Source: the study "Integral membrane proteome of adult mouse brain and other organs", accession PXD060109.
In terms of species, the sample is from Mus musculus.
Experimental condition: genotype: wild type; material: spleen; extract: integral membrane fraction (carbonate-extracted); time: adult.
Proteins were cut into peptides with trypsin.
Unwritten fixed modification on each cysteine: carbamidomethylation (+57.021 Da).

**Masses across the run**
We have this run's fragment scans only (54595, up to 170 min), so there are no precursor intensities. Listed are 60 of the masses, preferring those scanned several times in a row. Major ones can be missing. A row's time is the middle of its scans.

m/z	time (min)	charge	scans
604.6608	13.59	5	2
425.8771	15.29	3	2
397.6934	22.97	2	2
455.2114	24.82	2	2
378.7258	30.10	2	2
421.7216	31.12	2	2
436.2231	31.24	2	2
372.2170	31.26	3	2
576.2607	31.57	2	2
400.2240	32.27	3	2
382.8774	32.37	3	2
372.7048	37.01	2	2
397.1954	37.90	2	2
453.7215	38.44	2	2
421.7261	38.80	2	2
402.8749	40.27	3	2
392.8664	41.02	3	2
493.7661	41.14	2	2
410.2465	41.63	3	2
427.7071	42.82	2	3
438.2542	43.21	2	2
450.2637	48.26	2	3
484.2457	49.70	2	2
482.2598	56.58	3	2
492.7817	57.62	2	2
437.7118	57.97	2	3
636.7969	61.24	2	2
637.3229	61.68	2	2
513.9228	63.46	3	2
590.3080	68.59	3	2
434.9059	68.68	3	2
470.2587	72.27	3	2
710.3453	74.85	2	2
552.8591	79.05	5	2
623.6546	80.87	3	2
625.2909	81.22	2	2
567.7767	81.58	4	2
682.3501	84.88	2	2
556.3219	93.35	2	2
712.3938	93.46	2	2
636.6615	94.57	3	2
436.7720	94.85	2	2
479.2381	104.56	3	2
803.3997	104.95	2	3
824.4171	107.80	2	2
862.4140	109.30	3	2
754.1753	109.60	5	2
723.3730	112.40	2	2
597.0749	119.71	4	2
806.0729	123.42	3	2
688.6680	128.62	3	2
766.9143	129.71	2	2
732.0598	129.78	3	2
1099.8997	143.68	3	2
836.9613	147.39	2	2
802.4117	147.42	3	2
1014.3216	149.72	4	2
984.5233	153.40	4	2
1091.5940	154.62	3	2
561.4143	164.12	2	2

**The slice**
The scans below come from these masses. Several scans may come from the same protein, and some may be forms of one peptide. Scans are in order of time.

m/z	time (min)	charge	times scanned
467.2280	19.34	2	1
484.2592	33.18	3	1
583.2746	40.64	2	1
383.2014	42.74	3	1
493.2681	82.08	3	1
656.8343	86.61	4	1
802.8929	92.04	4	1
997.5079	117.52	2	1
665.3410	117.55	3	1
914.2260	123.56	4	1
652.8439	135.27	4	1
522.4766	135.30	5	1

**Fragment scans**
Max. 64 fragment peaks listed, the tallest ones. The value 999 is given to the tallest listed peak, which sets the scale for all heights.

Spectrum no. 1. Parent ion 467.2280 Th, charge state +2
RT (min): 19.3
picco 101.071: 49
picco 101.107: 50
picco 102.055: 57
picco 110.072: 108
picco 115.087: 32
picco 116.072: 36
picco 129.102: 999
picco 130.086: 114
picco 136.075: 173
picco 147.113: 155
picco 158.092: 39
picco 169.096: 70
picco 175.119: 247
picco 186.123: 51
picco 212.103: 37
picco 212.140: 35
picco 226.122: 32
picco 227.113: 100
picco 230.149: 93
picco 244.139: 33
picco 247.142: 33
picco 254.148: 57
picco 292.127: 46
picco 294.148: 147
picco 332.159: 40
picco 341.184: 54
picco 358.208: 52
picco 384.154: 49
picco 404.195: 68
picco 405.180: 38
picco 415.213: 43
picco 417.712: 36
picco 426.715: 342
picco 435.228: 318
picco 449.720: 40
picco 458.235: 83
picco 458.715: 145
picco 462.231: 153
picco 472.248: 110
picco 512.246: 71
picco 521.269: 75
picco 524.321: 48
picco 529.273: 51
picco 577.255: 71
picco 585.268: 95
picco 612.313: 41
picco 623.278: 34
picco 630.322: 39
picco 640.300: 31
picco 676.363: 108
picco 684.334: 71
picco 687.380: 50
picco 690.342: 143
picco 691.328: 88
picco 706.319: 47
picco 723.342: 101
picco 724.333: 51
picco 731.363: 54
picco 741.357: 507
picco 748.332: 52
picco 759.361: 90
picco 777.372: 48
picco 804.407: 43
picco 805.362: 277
Fragment assignments:
- y1, 147.113
- y2, 294.148
- y4, 585.268
- y5, 748.332
- y6, 805.362
- b2, 186.123
- b4, 512.246
- b5, 640.300
- y1-H2O, 129.102
- y1-NH3, 130.086
- y2-CH4SO, 230.149
- y3-CH4SO, 358.208
- y3-H2O, 404.195
- y3-NH3, 405.180
- y4-CH4SO, 521.269
- y5-CH4SO, 684.334
- y6-CH4SO, 741.357
- b2-NH3, 169.096
- b3-NH3, 332.159
- b5-NH3, 623.278
- b6-CH4SO, 723.342
- a1, 101.107
- a5, 612.313
- precursor-CH4SO++, 435.228
- precursor-NH3++, 458.715
- int. GYY, 384.154
- immonium Q, 101.071
- immonium Y, 136.075
Best hit: KGYYQM[Oxidation]K
Probability correct: 0.99

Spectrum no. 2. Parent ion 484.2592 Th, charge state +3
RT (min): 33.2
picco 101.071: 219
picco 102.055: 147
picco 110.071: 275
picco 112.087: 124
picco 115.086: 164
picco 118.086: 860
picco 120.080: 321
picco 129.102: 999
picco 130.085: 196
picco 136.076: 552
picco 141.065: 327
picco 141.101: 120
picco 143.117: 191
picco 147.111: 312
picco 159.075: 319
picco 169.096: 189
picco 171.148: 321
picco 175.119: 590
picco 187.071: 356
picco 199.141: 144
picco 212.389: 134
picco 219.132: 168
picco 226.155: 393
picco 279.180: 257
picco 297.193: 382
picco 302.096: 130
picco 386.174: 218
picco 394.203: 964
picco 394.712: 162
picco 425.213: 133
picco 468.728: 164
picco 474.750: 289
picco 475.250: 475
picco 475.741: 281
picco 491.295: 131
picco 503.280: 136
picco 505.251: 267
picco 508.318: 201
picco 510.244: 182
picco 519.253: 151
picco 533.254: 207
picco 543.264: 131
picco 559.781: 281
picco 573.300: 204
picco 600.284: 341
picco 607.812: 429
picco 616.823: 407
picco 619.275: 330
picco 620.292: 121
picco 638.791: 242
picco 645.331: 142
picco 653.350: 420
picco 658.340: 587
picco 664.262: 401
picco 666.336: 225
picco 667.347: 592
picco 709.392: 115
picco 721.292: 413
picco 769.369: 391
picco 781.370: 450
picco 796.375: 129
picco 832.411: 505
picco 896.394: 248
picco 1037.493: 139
Fragment assignments:
- y1, 118.086
- y2, 219.132
- y8, 832.411
- b2, 226.155
- b3, 297.193
- b5, 491.295
- b11++, 573.300
- b12++, 616.823
- b13++, 667.347
- b3-H2O, 279.180
- b12-H2O++, 607.812
- b13-H2O++, 658.340
- immonium Q, 101.071
- immonium E, 102.055
- immonium R-NH3, 112.087
Best hit: KPAPPQGSRPESTV
Probability correct: 0.99

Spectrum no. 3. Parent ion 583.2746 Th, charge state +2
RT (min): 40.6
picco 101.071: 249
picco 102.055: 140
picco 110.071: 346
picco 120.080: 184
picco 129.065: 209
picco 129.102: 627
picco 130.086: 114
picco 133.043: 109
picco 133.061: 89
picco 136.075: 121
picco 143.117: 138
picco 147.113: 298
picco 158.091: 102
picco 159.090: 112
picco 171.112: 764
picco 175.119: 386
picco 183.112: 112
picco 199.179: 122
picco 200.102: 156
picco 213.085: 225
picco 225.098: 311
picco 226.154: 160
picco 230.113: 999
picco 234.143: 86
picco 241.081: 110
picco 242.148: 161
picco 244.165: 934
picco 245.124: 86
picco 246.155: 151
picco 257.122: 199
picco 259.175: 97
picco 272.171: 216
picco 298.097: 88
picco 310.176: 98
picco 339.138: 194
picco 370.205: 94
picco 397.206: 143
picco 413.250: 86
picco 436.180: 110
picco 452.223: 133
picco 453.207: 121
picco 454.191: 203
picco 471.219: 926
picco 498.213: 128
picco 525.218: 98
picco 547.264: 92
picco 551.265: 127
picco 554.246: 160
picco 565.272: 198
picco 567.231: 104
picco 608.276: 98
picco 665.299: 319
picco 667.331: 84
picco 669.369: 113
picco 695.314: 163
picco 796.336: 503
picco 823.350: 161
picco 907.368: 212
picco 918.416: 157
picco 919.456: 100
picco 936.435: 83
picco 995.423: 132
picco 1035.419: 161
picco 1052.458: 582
Fragment assignments:
- y1, 133.061
- y2, 230.113
- y5, 471.219
- y6, 608.276
- y7, 665.299
- y8, 796.336
- y11, 1052.458
- b2, 171.112
- b3, 242.148
- b4, 370.205
- b10, 936.435
- y2-NH3, 213.085
- y5-H2O, 453.207
- y5-NH3, 454.191
- y9-NH3, 907.368
- y11-NH3, 1035.419
- b10-H2O, 918.416
- a2, 143.117
- int. GA, 129.065
- int. AQ, 200.102
- int. GAQ, 257.122
- immonium Q, 101.071
- immonium H, 110.071
Best hit: IGAQMGHPGSPN
Probability correct: 0.99

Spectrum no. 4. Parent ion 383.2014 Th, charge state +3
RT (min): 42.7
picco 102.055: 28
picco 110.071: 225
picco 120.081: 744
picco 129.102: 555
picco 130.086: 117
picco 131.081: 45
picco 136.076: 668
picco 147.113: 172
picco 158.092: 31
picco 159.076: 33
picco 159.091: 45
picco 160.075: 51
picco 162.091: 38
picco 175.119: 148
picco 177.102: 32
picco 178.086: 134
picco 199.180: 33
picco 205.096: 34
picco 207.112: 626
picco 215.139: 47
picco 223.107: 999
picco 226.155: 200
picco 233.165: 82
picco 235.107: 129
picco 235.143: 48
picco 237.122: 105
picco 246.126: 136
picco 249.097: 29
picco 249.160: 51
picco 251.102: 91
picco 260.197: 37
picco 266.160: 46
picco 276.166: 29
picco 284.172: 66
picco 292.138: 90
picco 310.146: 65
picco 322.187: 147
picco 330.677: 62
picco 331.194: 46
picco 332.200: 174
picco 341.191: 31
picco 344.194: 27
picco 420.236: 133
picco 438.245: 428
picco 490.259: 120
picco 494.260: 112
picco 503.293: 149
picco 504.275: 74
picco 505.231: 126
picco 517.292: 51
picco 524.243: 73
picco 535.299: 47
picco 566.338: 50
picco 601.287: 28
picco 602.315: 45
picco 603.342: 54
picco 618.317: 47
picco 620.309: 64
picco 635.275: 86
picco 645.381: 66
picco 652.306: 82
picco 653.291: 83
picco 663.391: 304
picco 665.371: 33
Fragment assignments:
- y1, 147.113
- y2, 284.172
- y3, 341.191
- y4, 438.245
- y5, 566.338
- y6, 663.391
- y6++, 332.200
- b2, 251.102
- y1-H2O, 129.102
- y1-NH3, 130.086
- y2-H2O, 266.160
- y4-H2O, 420.236
- a2, 223.107
- int. SF-CO, 207.112
- int. PK, 226.155
- int. SF, 235.107
- int. PGH, 292.138
- immonium H, 110.071
- immonium F, 120.081
- immonium Y, 136.076
Best hit: SYSFPKPGHK
Probability correct: 0.99

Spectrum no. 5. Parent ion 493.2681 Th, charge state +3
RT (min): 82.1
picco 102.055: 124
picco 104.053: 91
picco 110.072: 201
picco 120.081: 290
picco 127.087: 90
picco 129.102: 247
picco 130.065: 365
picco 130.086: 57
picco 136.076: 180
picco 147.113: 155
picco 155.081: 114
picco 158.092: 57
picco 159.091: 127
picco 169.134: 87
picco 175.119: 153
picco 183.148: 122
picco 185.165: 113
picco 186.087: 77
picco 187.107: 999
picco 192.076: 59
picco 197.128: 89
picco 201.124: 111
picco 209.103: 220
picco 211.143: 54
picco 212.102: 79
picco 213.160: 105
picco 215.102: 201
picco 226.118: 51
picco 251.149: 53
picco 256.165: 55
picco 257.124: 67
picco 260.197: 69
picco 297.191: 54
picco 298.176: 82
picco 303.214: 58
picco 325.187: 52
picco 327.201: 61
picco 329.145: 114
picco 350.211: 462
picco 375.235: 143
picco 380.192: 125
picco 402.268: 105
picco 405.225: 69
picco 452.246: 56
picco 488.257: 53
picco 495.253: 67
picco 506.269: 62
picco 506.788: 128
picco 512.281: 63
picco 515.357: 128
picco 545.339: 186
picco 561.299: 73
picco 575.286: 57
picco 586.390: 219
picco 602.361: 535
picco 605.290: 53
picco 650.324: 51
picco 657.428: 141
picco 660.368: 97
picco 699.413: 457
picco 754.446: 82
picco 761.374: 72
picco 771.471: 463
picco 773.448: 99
Fragment assignments:
- y1, 175.119
- y3, 375.235
- y5, 545.339
- y6, 602.361
- y7, 699.413
- y7++, 350.211
- b2, 209.103
- b4, 405.225
- b5, 506.269
- y1-NH3, 158.092
- b5-H2O, 488.257
- b7-H2O, 761.374
- int. PGG, 212.102
- int. PVT, 298.176
- int. PGGI, 325.187
- immonium H, 110.072
- immonium W, 159.091
Best hit: AHPVTWSPGGIISR
Probability correct: 0.99

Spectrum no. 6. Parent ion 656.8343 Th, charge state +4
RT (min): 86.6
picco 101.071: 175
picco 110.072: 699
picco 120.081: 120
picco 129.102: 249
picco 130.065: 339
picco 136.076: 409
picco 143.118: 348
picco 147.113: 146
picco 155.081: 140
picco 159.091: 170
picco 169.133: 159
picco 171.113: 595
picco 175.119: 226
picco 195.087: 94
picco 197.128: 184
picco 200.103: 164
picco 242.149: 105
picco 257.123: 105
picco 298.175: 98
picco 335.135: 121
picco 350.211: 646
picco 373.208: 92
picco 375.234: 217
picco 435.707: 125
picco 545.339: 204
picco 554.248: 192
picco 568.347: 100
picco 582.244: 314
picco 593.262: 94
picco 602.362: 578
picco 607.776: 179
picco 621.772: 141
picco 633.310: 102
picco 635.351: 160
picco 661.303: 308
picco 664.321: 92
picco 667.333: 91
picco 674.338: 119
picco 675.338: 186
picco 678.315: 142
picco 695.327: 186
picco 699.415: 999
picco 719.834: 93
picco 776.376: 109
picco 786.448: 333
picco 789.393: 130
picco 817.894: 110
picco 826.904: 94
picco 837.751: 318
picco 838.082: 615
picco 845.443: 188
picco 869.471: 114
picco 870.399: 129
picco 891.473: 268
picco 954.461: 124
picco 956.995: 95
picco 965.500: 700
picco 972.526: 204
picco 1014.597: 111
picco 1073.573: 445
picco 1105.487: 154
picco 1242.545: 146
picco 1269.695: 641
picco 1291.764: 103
Compared with scan 5, the neutral mass is about 1146.53 Da heavier. Recurring here: scan 5's y1, y3, y5, y6, y7 and y7++.
Fragment assignments:
- y1, 175.119
- y3, 375.234
- y5, 545.339
- y6, 602.362
- y7, 699.415
- y7++, 350.211
- y8, 786.448
- y9, 972.526
- y10, 1073.573
- y12, 1269.695
- y12++, 635.351
- y19++, 965.500
- y25+++, 837.751
- b2, 171.113
- b3, 242.149
- b7, 695.327
- b14++, 678.315
- b16++, 776.376
- b17++, 826.904
- y19-NH3++, 956.995
- b17-H2O++, 817.894
- b19-H2O++, 954.461
- a2, 143.118
- a7, 667.333
- int. PG, 155.081
- int. PV-CO, 169.133
- int. GH, 195.087
- int. PV, 197.128
- int. AQ, 200.103
- int. GAQ, 257.123
- int. PVT, 298.175
- immonium Q, 101.071
- immonium H, 110.072
- immonium W, 159.091
- y25+++ M+1, 838.082
Best hit: IGAQMGHPGSPNAHPVTWSPGGIISR
Probability correct: 0.99

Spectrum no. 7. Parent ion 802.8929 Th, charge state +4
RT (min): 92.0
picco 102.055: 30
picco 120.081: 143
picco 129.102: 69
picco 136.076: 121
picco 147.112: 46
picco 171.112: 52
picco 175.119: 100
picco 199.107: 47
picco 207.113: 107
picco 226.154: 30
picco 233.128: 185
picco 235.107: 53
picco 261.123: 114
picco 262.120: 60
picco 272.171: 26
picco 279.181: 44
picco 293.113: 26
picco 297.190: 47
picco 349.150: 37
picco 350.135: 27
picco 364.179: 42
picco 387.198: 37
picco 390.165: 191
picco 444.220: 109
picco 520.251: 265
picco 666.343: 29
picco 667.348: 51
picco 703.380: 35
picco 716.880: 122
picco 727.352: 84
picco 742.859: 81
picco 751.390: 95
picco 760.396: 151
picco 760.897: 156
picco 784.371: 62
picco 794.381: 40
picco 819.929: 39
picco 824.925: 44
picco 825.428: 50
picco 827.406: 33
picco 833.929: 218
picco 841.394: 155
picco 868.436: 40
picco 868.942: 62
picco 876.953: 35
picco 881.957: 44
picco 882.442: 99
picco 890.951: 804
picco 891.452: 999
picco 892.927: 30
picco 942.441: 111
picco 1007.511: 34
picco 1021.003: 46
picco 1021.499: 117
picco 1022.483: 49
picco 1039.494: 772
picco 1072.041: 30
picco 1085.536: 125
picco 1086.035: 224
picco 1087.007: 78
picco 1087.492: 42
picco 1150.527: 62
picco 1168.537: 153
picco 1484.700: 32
Against scan 2, the neutral mass is about 1757.79 Da heavier. Recurring here: scan 2's b2, b3 and b13++.
Fragment assignments:
- y1, 175.119
- y3, 387.198
- y4, 444.220
- y6, 727.352
- y6++, 364.179
- y7, 784.371
- y8, 841.394
- y9, 942.441
- y10, 1039.494
- y10++, 520.251
- y11, 1168.537
- b2, 226.154
- b3, 297.190
- b13++, 667.348
- b14++, 716.880
- b15++, 760.396
- b16++, 833.929
- b17++, 890.951
- b19++, 1021.003
- b20++, 1085.536
- y11-H2O, 1150.527
- b3-H2O, 279.181
- b15-H2O++, 751.390
- b16-H2O++, 824.925
- b17-NH3++, 882.442
- int. PT-CO, 171.112
- int. PT, 199.107
- int. SF-CO, 207.113
- int. PY-CO, 233.128
- int. SF, 235.107
- int. PY, 261.123
- int. FN, 262.120
- int. YE, 293.113
- int. SFN, 349.150
- int. PYE, 390.165
- immonium E, 102.055
- immonium F, 120.081
- immonium Y, 136.076
- b15++ M+1, 760.897
- b16-H2O++ M+1, 825.428
- b17++ M+1, 891.452
- b20++ M+1, 1086.035
Best hit: KPAPPQGSRPESTVSFNPYEPTGGPWGPDR
Probability correct: 0.99

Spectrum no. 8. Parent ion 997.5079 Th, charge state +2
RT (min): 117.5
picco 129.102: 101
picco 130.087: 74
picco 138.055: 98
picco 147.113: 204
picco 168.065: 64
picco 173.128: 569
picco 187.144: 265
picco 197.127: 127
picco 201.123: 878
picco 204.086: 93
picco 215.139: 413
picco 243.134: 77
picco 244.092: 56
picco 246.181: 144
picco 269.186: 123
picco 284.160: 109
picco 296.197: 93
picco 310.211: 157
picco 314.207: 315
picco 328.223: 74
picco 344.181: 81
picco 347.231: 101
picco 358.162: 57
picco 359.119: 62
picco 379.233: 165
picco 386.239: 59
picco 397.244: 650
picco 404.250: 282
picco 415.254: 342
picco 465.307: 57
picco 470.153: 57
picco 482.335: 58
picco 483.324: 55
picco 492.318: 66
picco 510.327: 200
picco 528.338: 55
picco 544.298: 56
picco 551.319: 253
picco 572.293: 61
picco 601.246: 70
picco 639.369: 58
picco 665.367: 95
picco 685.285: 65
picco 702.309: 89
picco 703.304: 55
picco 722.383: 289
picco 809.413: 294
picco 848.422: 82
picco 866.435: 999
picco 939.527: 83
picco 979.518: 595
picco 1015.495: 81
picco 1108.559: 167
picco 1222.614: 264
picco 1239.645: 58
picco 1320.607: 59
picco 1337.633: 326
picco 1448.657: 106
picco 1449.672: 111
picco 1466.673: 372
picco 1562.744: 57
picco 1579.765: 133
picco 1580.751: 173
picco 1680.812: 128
Fragment assignments:
- y1, 147.113
- y2, 246.181
- y3, 347.231
- y4, 404.250
- y5, 551.319
- y6, 665.367
- y7, 722.383
- y8, 809.413
- y9, 866.435
- y10, 979.518
- y11, 1108.559
- y12, 1222.614
- y13, 1337.633
- y14, 1466.673
- y15, 1579.765
- y16, 1680.812
- b2, 201.123
- b3, 314.207
- b4, 415.254
- b5, 528.338
- b9, 1015.495
- y1-H2O, 129.102
- y1-NH3, 130.087
- y4-H2O, 386.239
- y9-H2O, 848.422
- y13-NH3, 1320.607
- y14-H2O, 1448.657
- y15-NH3, 1562.744
- b3-H2O, 296.197
- b4-H2O, 397.244
- b5-H2O, 510.327
- b6-H2O, 639.369
- a2, 173.128
- int. LT-CO, 187.144
- int. LT-H2O, 197.127
- int. LT, 215.139
- int. LE, 243.134
- int. NE, 244.092
- int. LLT-H2O, 310.211
- int. LLT, 328.223
- int. TLE, 344.181
- int. LED, 358.162
- int. EDN, 359.119
- y14-H2O M+1, 1449.672
Best hit: SLLTLEDNELGSGNFGTVK
Probability correct: 0.99

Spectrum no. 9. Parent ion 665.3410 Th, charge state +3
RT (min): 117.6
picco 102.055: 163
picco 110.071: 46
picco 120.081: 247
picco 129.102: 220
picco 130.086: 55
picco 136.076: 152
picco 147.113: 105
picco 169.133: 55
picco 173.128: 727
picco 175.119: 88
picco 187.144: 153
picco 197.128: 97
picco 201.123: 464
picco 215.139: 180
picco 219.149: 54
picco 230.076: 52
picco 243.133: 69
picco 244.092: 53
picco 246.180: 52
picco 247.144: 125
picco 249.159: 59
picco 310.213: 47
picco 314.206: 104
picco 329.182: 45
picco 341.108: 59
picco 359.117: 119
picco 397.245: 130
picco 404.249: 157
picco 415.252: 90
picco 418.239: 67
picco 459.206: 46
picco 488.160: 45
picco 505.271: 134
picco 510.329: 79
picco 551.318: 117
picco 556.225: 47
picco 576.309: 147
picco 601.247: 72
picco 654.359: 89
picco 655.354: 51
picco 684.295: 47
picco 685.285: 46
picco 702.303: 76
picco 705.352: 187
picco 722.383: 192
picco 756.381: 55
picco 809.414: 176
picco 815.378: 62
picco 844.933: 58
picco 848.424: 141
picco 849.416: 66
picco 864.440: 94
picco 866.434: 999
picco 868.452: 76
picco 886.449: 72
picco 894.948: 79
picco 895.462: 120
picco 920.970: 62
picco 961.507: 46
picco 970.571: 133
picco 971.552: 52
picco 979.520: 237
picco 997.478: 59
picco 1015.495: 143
The same neutral mass as scan 8, in a different charge state and at about the same time. Recurring here: scan 8's y1, y2, y4, y5, y7, y8, y9 and y10.
Fragment assignments:
- y1, 147.113
- y2, 246.180
- y4, 404.249
- y5, 551.318
- y7, 722.383
- y8, 809.414
- y9, 866.434
- y10, 979.520
- b2, 201.123
- b3, 314.206
- b4, 415.252
- b8, 886.449
- b9, 1015.495
- y1-H2O, 129.102
- y1-NH3, 130.086
- y7-NH3, 705.352
- y9-H2O, 848.424
- y9-NH3, 849.416
- y10-H2O, 961.507
- b4-H2O, 397.245
- b5-H2O, 510.329
- b9-H2O, 997.478
- a2, 173.128
- int. LT-CO, 187.144
- int. LT-H2O, 197.128
- int. LT, 215.139
- int. DN, 230.076
- int. LE, 243.133
- int. NE, 244.092
- int. EDN-H2O, 341.108
- int. EDN, 359.117
- int. TLED, 459.206
- int. EDNE, 488.160
- immonium E, 102.055
- immonium F, 120.081
Best hit: SLLTLEDNELGSGNFGTVK
Probability correct: 0.99
Probably co-isolated: AKEPTTQITEEVRDQLLEASAATR [z=4] - y1 175.119, b3 329.182, y4 418.239, y5 505.271, y6 576.309

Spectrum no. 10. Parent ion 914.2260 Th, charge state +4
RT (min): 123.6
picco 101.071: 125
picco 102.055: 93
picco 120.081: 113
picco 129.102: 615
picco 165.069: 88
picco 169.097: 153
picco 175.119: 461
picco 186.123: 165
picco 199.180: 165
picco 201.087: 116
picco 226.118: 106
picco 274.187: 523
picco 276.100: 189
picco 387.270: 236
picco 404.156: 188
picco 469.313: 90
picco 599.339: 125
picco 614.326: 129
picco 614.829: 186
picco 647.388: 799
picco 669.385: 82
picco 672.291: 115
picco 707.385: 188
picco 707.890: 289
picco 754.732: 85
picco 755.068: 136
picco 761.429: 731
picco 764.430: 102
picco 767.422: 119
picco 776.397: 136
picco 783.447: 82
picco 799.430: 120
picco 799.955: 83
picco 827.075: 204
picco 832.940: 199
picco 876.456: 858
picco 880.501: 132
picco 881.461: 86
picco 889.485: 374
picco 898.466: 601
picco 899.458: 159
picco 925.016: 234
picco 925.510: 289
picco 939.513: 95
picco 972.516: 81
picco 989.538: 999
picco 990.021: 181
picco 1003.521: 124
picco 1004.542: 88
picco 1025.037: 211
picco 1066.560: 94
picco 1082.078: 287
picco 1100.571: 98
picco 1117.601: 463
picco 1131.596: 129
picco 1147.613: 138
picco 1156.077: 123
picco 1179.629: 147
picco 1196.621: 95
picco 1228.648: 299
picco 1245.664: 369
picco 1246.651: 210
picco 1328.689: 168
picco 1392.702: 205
Fragment assignments:
- y1, 175.119
- y2, 274.187
- y3, 387.270
- y5, 647.388
- y6, 761.429
- y7, 876.456
- y8, 989.538
- y9, 1117.601
- y10, 1245.664
- y11, 1392.702
- b4, 469.313
- b6, 669.385
- b7, 783.447
- b8, 898.466
- b10, 1066.560
- b11, 1179.629
- b14++, 776.397
- b15++, 832.940
- b16++, 889.485
- b17++, 925.016
- b19++, 1025.037
- b20++, 1082.078
- b21++, 1131.596
- b21+++, 754.732
- y8-NH3, 972.516
- y9-NH3, 1100.571
- y10-NH3, 1228.648
- y10-H2O++, 614.326
- y10-NH3++, 614.829
- y11-CH4SO, 1328.689
- b16-H2O++, 880.501
- b22-NH3++, 1196.621
- a2, 199.180
- int. PA, 169.097
- int. EA, 201.087
- int. M[Oxidation]Q, 276.100
- int. M[Oxidation]QQ, 404.156
- immonium Q, 101.071
- immonium E, 102.055
- b21+++ M+1, 755.068
- b17++ M+1, 925.510
Best hit: ILKNEANDPALKDELLAEANVM[Oxidation]QQLDNPYIVR
Probability correct: 0.99

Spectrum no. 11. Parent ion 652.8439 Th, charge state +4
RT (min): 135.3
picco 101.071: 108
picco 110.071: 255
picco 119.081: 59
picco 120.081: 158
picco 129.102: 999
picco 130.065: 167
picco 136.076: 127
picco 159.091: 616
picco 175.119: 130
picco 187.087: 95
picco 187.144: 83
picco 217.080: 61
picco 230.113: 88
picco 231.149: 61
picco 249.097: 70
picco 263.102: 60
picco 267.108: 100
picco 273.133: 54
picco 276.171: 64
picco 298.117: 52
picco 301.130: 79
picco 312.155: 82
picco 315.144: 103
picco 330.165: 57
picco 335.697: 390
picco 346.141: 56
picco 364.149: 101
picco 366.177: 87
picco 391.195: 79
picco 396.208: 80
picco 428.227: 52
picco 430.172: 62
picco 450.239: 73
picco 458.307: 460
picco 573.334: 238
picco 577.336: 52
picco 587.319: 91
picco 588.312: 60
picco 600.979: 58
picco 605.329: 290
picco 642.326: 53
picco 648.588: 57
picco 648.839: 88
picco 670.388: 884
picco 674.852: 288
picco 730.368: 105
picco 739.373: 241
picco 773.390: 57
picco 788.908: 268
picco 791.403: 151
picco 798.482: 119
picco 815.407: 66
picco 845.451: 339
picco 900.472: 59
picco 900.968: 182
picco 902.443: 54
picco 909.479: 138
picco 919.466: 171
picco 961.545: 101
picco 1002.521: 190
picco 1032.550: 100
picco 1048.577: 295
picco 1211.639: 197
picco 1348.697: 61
Fragment assignments:
- y1, 175.119
- y4, 458.307
- y5, 573.334
- y6, 670.388
- y6++, 335.697
- y7, 798.482
- y8, 961.545
- y9, 1048.577
- y10, 1211.639
- y11, 1348.697
- y11++, 674.852
- y11+++, 450.239
- y12++, 739.373
- y13++, 788.908
- y14++, 845.451
- y15++, 909.479
- y16++, 1002.521
- b2, 276.171
- b3, 391.195
- b5, 605.329
- b6, 791.403
- b6++, 396.208
- b7, 919.466
- b8, 1032.550
- y12-H2O++, 730.368
- y15-H2O++, 900.472
- y15-NH3++, 900.968
- b5-H2O, 587.319
- b6-H2O, 773.390
- b7-NH3, 902.443
- b13-H2O++, 815.407
- a5, 577.336
- precursor-NH3++++, 648.588
- int. DT, 217.080
- int. EH-H2O, 249.097
- int. FD, 263.102
- int. EH, 267.108
- int. HY-CO, 273.133
- int. HY, 301.130
- int. DTL-H2O, 312.155
- int. WQ, 315.144
- int. DTL, 330.165
- int. FDT-H2O, 346.141
- int. FDT, 364.149
- int. VEH, 366.177
- int. LWQ, 428.227
- int. EHY, 430.172
- immonium Q, 101.071
- immonium H, 110.071
- immonium F, 120.081
- immonium Y, 136.076
- immonium W, 159.091
- precursor-NH3++++ M+1, 648.839
Best hit: KFDTLWQLVEHYSYKPDGLLR
Probability correct: 0.99

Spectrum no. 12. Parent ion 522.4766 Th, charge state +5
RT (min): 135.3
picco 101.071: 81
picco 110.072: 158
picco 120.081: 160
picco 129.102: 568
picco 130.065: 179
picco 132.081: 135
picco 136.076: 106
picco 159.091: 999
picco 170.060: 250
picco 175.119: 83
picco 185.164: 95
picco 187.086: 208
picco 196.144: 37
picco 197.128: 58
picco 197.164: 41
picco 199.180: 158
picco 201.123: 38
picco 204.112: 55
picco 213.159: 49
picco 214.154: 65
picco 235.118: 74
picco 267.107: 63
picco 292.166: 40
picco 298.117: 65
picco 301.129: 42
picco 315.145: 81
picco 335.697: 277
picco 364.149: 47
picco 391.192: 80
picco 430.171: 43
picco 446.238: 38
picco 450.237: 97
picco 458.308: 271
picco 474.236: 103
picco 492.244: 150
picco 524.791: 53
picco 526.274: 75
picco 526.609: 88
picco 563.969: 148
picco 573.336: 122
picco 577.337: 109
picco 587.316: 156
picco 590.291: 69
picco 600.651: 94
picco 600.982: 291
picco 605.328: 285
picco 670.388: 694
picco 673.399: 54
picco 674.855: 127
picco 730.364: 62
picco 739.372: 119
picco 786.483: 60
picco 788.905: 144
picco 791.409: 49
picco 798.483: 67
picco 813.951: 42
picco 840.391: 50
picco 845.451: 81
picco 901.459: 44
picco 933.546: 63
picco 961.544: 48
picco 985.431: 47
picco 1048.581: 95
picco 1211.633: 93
Same neutral mass as scan 11, at another charge and at about the same time. The peaks in common include scan 11's y8, y9, y10, y11++, y11+++, y12++, y13++ and y14++.
Fragment assignments:
- y1, 175.119
- y4, 458.308
- y5, 573.336
- y6, 670.388
- y6++, 335.697
- y7, 798.483
- y8, 961.544
- y9, 1048.581
- y9++, 524.791
- y10, 1211.633
- y11++, 674.855
- y11+++, 450.237
- y12++, 739.372
- y13++, 788.905
- y13+++, 526.274
- y14++, 845.451
- y14+++, 563.969
- b3, 391.192
- b4, 492.244
- b5, 605.328
- b6, 791.409
- y12-H2O++, 730.364
- b4-H2O, 474.236
- b5-H2O, 587.316
- b7-H2O, 901.459
- a5, 577.337
- int. LV-CO, 185.164
- int. LV, 213.159
- int. EH, 267.107
- int. YK, 292.166
- int. HY, 301.129
- int. WQ, 315.145
- int. FDT, 364.149
- int. EHY, 430.171
- immonium Q, 101.071
- immonium H, 110.072
- immonium F, 120.081
- immonium Y, 136.076
- immonium W, 159.091
- y13+++ M+1, 526.609
Best hit: KFDTLWQLVEHYSYKPDGLLR
Probability correct: 0.99

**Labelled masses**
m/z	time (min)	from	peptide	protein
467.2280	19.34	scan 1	KGYYQM[Oxidation]K	Syk
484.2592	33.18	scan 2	KPAPPQGSRPESTV	Syk
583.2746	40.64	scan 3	IGAQMGHPGSPN	Syk
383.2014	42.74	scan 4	SYSFPKPGHK	Syk
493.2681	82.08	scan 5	AHPVTWSPGGIISR	Syk
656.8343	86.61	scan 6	IGAQMGHPGSPNAHPVTWSPGGIISR	Syk
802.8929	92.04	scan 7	KPAPPQGSRPESTVSFNPYEPTGGPWGPDR	Syk
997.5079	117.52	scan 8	SLLTLEDNELGSGNFGTVK	Syk
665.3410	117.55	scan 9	SLLTLEDNELGSGNFGTVK	Syk
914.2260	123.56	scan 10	ILKNEANDPALKDELLAEANVM[Oxidation]QQLDNPYIVR	Syk
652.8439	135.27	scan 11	KFDTLWQLVEHYSYKPDGLLR	Syk
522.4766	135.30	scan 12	KFDTLWQLVEHYSYKPDGLLR	Syk

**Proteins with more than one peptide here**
- Scans 1, 2, 3, 4, 5, 6, 7, 8, 9, 10, 11 and 12: 10 peptides of Tyrosine-protein kinase SYK (Syk, P48025). These scans cover residues 232-252, 261-286, 289-328, 362-387 and 397-428 of its 629 residues.